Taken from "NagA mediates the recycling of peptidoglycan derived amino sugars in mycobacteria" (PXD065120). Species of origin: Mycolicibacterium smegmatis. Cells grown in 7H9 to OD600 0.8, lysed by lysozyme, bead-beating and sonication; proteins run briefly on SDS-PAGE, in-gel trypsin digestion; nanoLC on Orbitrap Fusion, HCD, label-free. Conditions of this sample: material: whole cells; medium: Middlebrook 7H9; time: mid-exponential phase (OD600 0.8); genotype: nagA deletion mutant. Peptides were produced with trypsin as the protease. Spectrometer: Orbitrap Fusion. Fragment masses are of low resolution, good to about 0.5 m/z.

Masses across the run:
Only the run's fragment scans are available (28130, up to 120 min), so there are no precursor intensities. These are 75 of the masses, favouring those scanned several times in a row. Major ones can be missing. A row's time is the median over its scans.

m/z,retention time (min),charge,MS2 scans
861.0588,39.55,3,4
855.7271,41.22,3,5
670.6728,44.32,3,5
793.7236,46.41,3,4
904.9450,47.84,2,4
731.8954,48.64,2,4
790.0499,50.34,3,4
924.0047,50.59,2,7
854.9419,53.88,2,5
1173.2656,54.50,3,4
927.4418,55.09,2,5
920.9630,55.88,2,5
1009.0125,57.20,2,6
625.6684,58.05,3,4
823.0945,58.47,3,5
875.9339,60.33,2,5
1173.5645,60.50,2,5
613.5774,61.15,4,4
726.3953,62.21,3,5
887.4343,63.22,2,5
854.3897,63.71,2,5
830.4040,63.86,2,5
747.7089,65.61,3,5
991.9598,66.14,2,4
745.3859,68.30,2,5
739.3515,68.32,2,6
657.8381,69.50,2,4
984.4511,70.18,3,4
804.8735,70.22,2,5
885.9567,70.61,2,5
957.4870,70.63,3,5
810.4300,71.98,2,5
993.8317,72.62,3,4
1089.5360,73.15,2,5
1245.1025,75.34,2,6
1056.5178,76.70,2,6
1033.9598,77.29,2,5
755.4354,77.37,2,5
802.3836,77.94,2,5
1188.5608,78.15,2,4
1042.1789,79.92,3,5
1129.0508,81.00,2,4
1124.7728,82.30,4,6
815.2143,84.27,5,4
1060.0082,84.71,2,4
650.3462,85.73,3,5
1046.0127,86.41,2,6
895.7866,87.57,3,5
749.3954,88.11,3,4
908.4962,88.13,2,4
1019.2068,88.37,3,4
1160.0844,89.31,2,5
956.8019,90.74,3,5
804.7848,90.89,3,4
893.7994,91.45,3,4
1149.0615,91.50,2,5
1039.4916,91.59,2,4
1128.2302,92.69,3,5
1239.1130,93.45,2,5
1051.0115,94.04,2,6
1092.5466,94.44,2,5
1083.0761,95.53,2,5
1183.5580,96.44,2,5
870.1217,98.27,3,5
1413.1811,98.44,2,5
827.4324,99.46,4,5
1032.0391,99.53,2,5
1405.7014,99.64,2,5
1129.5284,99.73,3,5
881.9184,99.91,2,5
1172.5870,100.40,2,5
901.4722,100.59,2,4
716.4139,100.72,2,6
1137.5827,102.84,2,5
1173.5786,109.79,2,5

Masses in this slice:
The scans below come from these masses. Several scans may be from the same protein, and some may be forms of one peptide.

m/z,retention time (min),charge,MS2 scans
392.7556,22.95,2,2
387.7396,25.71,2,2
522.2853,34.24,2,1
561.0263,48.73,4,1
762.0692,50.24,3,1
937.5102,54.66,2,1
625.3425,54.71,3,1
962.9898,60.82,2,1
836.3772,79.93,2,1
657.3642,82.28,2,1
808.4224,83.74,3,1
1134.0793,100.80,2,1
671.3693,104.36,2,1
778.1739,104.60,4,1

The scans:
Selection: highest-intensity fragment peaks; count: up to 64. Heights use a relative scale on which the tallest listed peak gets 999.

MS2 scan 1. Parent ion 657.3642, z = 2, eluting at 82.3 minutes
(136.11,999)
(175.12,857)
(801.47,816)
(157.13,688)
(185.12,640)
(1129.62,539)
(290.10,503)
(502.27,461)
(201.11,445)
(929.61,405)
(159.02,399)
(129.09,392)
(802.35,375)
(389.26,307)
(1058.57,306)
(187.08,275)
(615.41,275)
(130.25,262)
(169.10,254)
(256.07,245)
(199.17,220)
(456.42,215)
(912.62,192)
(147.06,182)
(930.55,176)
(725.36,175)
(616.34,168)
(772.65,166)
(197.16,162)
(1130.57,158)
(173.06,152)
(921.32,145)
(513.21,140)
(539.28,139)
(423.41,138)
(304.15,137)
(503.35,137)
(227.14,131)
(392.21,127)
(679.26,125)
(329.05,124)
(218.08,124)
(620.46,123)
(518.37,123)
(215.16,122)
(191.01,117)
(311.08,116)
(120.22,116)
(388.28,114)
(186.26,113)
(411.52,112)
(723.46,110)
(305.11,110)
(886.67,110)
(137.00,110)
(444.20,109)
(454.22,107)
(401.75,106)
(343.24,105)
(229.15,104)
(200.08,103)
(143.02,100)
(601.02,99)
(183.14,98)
Marked peaks:
  175.12 y1
  290.10 y2
  389.26 y3
  502.27 y4
  615.41 y5
  801.47 y6
  929.61 y7
  1058.57 y8
  1129.62 y9
  185.12 b2
  256.07 b3
  513.21 b5
  157.13 a2 or y1-18
  159.02 Imm-W
  503.35 y4 M+1
  802.35 y6 M+1
  930.55 y7 M+1
  1130.57 y9 M+1
Candidate: ALAEQWLLVDR
Match probability: 0.99

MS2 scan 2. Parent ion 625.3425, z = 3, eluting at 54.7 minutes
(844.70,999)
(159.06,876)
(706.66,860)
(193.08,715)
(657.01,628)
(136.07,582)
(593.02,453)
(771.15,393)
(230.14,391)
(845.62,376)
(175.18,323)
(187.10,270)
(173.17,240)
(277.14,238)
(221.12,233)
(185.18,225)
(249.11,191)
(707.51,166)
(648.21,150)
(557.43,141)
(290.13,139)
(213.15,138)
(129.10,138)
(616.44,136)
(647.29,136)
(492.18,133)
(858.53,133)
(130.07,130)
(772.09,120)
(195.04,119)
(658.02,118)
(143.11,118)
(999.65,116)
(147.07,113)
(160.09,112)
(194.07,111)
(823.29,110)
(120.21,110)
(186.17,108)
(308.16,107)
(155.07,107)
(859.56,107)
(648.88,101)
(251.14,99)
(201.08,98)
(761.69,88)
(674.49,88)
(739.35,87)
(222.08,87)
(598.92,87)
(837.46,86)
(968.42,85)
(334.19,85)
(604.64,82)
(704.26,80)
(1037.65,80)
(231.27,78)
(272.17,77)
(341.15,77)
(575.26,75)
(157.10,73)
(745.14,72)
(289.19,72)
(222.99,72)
Marked peaks:
  175.18 y1
  575.26 y5
  704.26 y6
  858.53 y8
  593.02 y11^2
  657.01 y12^2
  706.66 y13^2
  771.15 y14^2
  844.70 y15^2
  187.10 b2
  334.19 b3
  157.10 y1-18
  159.06 a2
  120.21 Imm-F
Candidate: SVFEVQAVRPGETVTVR
Match probability: 0.99

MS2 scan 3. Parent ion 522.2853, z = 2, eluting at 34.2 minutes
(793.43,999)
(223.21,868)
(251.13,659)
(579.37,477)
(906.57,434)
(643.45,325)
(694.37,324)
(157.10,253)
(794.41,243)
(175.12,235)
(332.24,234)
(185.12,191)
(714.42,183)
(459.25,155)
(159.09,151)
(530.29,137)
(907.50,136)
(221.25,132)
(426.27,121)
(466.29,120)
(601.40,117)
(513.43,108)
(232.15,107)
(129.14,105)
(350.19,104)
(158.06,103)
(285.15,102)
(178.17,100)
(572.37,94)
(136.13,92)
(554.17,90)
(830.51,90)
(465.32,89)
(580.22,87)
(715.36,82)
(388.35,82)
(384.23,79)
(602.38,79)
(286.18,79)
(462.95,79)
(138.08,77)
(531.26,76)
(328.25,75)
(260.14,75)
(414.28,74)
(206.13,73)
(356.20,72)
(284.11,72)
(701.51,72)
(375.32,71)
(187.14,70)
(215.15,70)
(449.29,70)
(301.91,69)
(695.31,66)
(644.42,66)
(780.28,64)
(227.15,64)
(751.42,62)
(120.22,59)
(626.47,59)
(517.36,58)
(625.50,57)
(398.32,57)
Marked peaks:
  175.12 y1
  232.15 y2
  466.29 y4
  579.37 y5
  694.37 y6
  793.43 y7
  906.57 y8
  251.13 b2
  350.19 b3
  465.32 b4
  157.10 y1-18
  215.15 y2-17
  285.15 y3-18
  449.29 y4-17
  388.35 y7-18^2
  332.24 b3-18
  223.21 a2
  513.43 precursor-18^2
  136.13 Imm-Y
  580.22 y5 M+1
  695.31 y6 M+1
  907.50 y8 M+1
Candidate: HLVDIYAGR
Match probability: 0.99

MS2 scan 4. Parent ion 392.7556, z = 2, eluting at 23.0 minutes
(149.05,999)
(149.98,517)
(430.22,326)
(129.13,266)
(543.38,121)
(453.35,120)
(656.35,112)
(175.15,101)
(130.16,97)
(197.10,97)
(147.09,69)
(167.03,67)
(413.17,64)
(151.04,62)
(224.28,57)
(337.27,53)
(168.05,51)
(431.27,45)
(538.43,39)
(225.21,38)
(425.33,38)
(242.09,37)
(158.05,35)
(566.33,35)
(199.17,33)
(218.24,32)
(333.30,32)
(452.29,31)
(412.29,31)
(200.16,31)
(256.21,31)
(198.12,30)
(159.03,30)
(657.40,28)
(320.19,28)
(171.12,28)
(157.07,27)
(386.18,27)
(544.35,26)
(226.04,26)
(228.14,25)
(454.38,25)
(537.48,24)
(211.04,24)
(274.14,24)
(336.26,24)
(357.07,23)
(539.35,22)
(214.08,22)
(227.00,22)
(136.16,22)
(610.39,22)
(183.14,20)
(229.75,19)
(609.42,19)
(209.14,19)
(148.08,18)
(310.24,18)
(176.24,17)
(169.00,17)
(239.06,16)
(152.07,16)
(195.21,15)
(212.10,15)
Marked peaks:
  175.15 y1
  333.30 y3
  430.22 y4
  543.38 y5
  656.35 y6
  242.09 b2
  452.29 b4
  610.39 b6
  157.07 y1-18
  158.05 y1-17
  412.29 y4-18
  413.17 y4-17
  224.28 b2-18
  337.27 b3-18
  431.27 y4 M+1
  544.35 y5 M+1
  657.40 y6 M+1
Candidate: KLIPTGR
Match probability: 0.99

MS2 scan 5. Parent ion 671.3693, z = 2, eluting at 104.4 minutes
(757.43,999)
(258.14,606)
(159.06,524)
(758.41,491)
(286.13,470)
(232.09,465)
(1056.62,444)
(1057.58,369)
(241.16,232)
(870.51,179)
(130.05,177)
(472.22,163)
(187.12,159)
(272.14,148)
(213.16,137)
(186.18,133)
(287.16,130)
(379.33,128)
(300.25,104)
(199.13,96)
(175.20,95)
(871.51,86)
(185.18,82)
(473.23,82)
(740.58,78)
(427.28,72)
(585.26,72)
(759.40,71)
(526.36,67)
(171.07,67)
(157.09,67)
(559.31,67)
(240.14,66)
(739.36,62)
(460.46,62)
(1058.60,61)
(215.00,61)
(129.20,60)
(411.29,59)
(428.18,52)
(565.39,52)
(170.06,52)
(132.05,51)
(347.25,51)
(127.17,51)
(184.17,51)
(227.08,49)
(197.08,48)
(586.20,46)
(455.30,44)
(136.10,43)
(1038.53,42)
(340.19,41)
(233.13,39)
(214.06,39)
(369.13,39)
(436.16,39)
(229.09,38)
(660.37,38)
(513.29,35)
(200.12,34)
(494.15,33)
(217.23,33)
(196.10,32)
Marked peaks:
  175.20 y1
  232.09 y2
  347.25 y3
  559.31 y5
  660.37 y6
  757.43 y7
  379.33 y7^2
  870.51 y8
  1056.62 y9
  286.13 b2
  472.22 b3
  585.26 b4
  157.09 y1-18
  739.36 y7-18
  1038.53 y9-18
  258.14 a2
  758.41 y7 M+1
  871.51 y8 M+1
  1057.58 y9 M+1
Candidate: WVWLPTVLDGR
Match probability: 0.99

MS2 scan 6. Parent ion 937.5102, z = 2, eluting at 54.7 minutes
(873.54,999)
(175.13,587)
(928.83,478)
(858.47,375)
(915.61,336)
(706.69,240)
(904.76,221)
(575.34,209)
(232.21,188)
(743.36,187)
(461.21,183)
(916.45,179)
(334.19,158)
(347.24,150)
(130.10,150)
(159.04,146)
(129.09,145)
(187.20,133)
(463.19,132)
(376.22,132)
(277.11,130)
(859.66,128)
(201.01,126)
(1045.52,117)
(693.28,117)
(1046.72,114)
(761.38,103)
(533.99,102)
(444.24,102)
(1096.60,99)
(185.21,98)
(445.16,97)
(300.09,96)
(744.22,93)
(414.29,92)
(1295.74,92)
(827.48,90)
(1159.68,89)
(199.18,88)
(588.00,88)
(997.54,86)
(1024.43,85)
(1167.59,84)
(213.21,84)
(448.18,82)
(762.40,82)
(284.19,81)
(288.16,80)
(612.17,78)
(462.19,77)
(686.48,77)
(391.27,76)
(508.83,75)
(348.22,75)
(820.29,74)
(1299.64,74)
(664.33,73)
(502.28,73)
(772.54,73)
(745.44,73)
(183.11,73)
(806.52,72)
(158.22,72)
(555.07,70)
Same neutral mass as scan 2, at another charge and at about the same time. Recurring here: that scan's b2, b3, y1, y5, y8 and y13^2.
Marked peaks:
  175.13 y1
  575.34 y5
  858.47 y8
  706.69 y13^2
  187.20 b2
  334.19 b3
  463.19 b4
  508.83 b9^2
  1299.64 b12
  158.22 y1-17
  686.48 y6-18
  997.54 y9-17
  1295.74 y12-17
  743.36 b7-18
  159.04 a2
  761.38 y7 or b7
  1096.60 b10-17 or y10-17
  928.83 precursor-18^2
  744.22 b7-18 M+1
  859.66 y8 M+1
Candidate: SVFEVQAVRPGETVTVR
Match probability: 0.90

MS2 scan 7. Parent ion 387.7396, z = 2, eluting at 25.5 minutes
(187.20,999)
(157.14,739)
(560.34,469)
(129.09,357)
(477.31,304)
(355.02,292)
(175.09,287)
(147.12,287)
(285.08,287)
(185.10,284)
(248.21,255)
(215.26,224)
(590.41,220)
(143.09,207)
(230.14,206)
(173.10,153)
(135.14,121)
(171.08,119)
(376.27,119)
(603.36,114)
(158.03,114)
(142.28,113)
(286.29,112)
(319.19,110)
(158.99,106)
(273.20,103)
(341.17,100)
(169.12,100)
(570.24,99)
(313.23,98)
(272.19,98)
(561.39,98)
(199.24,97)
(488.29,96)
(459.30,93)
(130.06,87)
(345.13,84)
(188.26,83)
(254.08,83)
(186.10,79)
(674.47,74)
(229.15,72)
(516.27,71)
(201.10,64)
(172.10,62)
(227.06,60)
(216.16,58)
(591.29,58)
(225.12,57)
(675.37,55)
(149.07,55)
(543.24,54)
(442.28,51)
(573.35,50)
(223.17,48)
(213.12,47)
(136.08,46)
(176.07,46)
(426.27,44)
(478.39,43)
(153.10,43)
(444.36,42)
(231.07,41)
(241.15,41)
Marked peaks:
  147.12 y1
  248.21 y2
  319.19 y3
  376.27 y4
  477.31 y5
  590.41 y6
  185.10 b2
  129.09 y1-18
  459.30 y5-18
  573.35 y6-17
  157.14 a2
  230.14 y2-18 or y5-18^2
  478.39 y5 M+1
  591.29 y6 M+1
Candidate: ALITGATK
Match probability: 0.99

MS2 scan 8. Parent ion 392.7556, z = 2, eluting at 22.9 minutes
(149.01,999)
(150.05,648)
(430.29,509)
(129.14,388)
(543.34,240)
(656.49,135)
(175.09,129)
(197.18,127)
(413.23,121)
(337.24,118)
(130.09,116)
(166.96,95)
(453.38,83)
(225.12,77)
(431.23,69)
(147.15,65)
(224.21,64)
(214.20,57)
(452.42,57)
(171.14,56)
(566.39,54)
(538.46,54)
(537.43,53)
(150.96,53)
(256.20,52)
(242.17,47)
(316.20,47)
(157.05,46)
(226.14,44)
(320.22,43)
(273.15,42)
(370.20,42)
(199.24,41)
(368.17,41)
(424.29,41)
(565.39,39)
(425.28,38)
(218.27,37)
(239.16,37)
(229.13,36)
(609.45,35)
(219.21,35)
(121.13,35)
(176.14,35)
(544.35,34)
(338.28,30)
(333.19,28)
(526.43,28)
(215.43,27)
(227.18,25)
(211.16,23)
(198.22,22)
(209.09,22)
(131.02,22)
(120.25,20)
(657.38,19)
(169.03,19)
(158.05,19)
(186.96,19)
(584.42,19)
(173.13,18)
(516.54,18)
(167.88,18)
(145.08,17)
Same precursor as scan 4 and at about the same time. Recurring here: scan 4's b2, b4, y1, y3, y4, y5 and y6.
Marked peaks:
  175.09 y1
  333.19 y3
  430.29 y4
  543.34 y5
  656.49 y6
  242.17 b2
  452.42 b4
  316.20 y3-17
  413.23 y4-17
  224.21 b2-18
  225.12 b2-17
  337.24 b3-18
  431.23 y4 M+1
  544.35 y5 M+1
  657.38 y6 M+1
Candidate: KLIPTGR
Match probability: 0.99

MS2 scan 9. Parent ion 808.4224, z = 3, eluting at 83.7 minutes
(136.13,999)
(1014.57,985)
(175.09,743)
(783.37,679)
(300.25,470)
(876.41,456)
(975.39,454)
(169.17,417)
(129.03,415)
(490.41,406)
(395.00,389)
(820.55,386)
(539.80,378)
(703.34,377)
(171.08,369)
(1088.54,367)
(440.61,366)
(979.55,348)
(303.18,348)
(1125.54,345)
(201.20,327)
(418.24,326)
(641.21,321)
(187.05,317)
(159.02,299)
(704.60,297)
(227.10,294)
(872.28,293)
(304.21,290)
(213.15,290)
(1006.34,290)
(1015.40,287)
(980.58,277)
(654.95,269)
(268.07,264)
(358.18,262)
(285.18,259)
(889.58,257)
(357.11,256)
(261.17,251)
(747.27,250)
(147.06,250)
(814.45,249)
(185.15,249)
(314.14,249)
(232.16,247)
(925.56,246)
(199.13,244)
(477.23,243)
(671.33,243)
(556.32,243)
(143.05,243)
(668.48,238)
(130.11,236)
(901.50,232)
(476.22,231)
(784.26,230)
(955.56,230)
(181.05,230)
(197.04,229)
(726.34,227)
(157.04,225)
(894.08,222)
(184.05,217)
Marked peaks:
  175.09 y1
  232.16 y2
  303.18 y3
  418.24 y4
  747.27 y7
  876.41 y8
  975.39 y9
  1088.54 y10
  285.18 b3
  143.05 b3^2
  783.37 b8
  979.55 b10
  490.41 b10^2
  539.80 b11^2
  668.48 b14^2
  1125.54 b23^2
  157.04 y1-18
  268.07 b3-17
  129.03 a1
  784.26 b8 M+1
  980.58 b10 M+1
Candidate: RAGAALENPVVADALVEETVDAGR
Match probability: 0.99

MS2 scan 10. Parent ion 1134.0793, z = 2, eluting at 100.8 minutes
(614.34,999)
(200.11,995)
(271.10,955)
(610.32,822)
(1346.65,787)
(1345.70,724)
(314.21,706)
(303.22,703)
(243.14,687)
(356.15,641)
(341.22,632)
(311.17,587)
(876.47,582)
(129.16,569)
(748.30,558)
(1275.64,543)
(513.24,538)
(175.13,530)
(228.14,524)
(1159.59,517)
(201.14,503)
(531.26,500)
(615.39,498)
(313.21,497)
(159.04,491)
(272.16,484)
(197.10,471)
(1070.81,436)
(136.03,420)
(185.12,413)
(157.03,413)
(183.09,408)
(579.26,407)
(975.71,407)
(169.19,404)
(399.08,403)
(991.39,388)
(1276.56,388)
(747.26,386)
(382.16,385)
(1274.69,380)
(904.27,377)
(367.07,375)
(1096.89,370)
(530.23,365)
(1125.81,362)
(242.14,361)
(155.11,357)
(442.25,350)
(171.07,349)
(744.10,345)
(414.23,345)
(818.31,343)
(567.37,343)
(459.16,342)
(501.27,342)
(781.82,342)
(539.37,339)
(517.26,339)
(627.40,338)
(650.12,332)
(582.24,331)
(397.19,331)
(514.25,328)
Relative to scan 9, this peptide measures about 156.10 Da lighter. The peaks in common include scan 9's y1, y3, y7 and y8. Moved by the same mass: that scan's b3 to 129.16 (b2 here), b8 to 627.40 (b7 here).
Marked peaks:
  175.13 y1
  303.22 y3
  517.26 y5
  747.26 y7
  876.47 y8
  1159.59 y11
  1274.69 y12
  1345.70 y13
  129.16 b2
  200.11 b3
  271.10 b4
  513.24 b6
  627.40 b7
  610.32 b7-17
Candidate: AGAALENPVVADALVEETVDAGR
Match probability: 0.99

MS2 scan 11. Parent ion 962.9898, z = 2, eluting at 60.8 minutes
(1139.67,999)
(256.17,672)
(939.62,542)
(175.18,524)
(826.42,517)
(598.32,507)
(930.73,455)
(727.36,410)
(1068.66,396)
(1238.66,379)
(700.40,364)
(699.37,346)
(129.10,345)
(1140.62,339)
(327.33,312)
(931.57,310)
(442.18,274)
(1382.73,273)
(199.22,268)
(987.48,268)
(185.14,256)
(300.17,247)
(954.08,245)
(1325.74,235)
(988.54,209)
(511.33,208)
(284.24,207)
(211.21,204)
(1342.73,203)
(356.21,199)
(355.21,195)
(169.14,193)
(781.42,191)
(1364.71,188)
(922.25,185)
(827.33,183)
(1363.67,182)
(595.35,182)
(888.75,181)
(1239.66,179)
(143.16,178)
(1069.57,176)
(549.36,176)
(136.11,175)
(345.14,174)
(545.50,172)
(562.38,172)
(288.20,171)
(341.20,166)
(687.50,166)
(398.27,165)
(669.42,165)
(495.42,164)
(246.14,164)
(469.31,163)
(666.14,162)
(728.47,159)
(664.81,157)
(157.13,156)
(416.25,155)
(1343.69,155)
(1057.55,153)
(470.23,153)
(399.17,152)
Marked peaks:
  175.18 y1
  246.14 y2
  511.33 y5
  598.32 y6
  727.36 y7
  826.42 y8
  939.62 y9
  1068.66 y10
  1139.67 y11
  1238.66 y12
  1325.74 y13
  1382.73 y14
  143.16 b2
  256.17 b3
  327.33 b4
  442.18 b5
  687.50 b8
  157.13 y1-18
  300.17 y3-17
  1364.71 y14-18
  669.42 b8-18
  954.08 precursor-18^2
  728.47 y7 M+1
  827.33 y8 M+1
  1069.57 y10 M+1
  1140.62 y11 M+1
  1239.66 y12 M+1
Candidate: AALADTGSVAELVESGHAAR
Match probability: 0.99

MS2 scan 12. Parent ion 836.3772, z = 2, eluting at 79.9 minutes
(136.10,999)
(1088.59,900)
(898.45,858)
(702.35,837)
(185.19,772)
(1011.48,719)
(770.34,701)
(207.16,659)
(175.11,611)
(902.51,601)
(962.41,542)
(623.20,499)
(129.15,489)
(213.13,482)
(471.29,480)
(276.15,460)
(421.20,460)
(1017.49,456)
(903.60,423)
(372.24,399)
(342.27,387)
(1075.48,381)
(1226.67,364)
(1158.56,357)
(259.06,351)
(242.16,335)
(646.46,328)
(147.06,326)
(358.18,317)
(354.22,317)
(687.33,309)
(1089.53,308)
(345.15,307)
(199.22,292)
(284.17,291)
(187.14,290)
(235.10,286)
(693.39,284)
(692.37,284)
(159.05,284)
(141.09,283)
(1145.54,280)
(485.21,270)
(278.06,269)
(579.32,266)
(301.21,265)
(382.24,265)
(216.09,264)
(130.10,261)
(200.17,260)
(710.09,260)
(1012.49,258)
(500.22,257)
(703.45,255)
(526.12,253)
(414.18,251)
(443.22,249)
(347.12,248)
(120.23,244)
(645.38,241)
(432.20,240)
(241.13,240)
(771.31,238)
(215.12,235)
Marked peaks:
  175.11 y1
  485.21 y3
  687.33 y5
  962.41 y7
  1075.48 y8
  235.10 b2
  432.20 b5-18
  579.32 b6-18
  692.37 b7-18
  207.16 a2
  120.23 Imm-F
  136.10 Imm-Y
Candidate: AYGGTFLQFSDYM[Oxidation]R
Match probability: 0.90

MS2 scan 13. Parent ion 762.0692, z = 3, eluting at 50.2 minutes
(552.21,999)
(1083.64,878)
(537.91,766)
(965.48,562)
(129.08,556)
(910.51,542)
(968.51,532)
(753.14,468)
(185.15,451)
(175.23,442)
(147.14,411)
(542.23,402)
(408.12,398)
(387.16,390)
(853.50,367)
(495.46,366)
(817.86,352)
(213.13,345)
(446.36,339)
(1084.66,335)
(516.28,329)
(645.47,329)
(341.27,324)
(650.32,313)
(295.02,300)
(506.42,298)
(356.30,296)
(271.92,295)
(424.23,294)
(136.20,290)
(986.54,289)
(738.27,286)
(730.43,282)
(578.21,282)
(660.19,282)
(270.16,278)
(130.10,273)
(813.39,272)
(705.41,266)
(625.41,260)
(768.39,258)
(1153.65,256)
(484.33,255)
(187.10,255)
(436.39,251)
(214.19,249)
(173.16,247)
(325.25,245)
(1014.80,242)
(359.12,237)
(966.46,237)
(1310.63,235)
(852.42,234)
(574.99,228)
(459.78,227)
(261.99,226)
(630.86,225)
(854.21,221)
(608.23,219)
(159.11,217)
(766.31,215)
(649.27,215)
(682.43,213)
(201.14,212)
Marked peaks:
  147.14 y1
  261.99 y2
  359.12 y3
  446.36 y4
  986.54 y9
  1083.64 y10
  817.86 y16^2
  201.14 b2
  965.48 b10
  552.21 b11^2
  650.32 b13^2
  813.39 b16^2
  129.08 y1-18
  173.16 a2
  660.19 y6 or y12^2
  966.46 b10 M+1
  1084.66 y10 M+1
Candidate: LSEHLAAGADHVPVQVLTSPDK
Match probability: 0.99

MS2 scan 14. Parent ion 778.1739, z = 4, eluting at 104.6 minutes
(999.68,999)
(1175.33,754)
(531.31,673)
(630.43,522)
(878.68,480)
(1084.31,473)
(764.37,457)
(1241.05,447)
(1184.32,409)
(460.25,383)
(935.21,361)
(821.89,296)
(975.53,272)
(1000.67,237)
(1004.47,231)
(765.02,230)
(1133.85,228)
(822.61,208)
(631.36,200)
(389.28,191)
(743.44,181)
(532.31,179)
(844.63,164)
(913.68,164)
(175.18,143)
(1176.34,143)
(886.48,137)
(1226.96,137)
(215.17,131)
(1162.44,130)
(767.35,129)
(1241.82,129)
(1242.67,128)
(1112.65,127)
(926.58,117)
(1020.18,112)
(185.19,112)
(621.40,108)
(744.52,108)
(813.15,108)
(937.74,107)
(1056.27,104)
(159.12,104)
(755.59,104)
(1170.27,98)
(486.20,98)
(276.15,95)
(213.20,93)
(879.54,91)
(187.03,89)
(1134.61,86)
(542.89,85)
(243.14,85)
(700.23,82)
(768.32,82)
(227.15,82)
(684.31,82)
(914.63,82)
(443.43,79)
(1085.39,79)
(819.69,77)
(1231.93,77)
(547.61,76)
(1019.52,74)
Marked peaks:
  175.18 y1
  276.15 y2
  389.28 y3
  460.25 y4
  531.31 y5
  630.43 y6
  743.44 y7
  844.63 y8
  764.37 y14^2
  821.89 y15^2
  878.68 y16^2
  935.21 y17^2
  1056.27 y19^2
  937.74 y25^3
  975.53 y26^3
  1004.47 y27^3
  187.03 b2
  486.20 b5
  886.48 b8
  621.40 b11^2
  913.68 b16^2
  1019.52 b18^2
  1084.31 b19^2
  1133.85 b20^2
  1184.32 b21^2
  1241.05 b22^2
  443.43 y4-17
  813.15 y15-18^2
  1175.33 b21-18^2
  1231.93 b22-18^2
  159.12 a2
  999.68 y18^2 or b9
  1112.65 b10 or y20^2
  532.31 y5 M+1
  631.36 y6 M+1
  744.52 y7 M+1
Candidate: VSLGERDELIELLDSRPDEVTLVAALTR
Match probability: 0.99

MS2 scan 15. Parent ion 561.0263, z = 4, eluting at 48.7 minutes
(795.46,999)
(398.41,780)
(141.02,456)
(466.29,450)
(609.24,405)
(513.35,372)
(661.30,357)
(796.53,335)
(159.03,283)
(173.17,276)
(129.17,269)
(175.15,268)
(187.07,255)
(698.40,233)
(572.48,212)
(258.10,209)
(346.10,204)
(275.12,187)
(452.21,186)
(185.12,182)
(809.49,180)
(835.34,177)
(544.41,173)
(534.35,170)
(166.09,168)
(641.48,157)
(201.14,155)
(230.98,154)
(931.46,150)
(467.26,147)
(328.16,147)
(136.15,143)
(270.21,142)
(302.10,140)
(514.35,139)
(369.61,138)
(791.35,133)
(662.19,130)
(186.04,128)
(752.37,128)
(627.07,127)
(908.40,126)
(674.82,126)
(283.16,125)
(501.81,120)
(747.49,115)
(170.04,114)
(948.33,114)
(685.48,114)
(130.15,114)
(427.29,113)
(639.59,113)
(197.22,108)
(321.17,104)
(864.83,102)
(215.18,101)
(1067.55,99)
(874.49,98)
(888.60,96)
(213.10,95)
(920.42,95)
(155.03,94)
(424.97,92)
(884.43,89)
Marked peaks:
  175.15 y1
  513.35 y4
  641.48 y5
  321.17 y5^2
  698.40 y6
  795.46 y7
  398.41 y7^2
  747.49 y12^2
  187.07 b2
  302.10 b3
  270.21 y2-18
  609.24 y15^3 or b16^3
  864.83 b15^2 or y14^2
  514.35 y4 M+1
  796.53 y7 M+1
Candidate: ADDDPPHWFEHVPGKPQIR
Match probability: 0.99

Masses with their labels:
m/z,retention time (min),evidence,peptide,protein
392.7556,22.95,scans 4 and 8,KLIPTGR,dthD
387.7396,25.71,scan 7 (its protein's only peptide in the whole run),ALITGATK,L-xylulose reductase (A0QXD6) (rests on one peptide)
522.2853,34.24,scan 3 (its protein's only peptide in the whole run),HLVDIYAGR,N-acetylglutamate synthase (I7FK15) (rests on one peptide)
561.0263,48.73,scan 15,ADDDPPHWFEHVPGKPQIR,SEC-C motif domain protein (I7FFT2)
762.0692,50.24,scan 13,LSEHLAAGADHVPVQVLTSPDK,Luciferase-like domain-containing protein (A0QSK8)
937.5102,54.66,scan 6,SVFEVQAVRPGETVTVR,SEC-C motif domain protein (I7FFT2)
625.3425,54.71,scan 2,SVFEVQAVRPGETVTVR,SEC-C motif domain protein (I7FFT2)
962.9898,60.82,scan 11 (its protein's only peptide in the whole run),AALADTGSVAELVESGHAAR,tyrA (rests on one peptide)
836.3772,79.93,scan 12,AYGGTFLQFSDYM[Oxidation]R,tkt
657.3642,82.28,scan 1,ALAEQWLLVDR,SEC-C motif domain protein (I7FFT2)
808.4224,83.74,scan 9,RAGAALENPVVADALVEETVDAGR,SEC-C motif domain protein (I7FFT2)
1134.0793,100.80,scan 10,AGAALENPVVADALVEETVDAGR,SEC-C motif domain protein (I7FFT2)
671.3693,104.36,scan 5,WVWLPTVLDGR,SEC-C motif domain protein (I7FFT2)
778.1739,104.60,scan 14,VSLGERDELIELLDSRPDEVTLVAALTR,SEC-C motif domain protein (I7FFT2)

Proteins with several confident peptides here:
- Scans 1, 2, 5, 6, 9, 10, 14 and 15: 7 peptides of SEC-C motif domain protein (MSMEI_1247, I7FFT2). These scans cover residues 54-64, 284-307, 518-545, 590-617 and 654-672 of its 801 residues.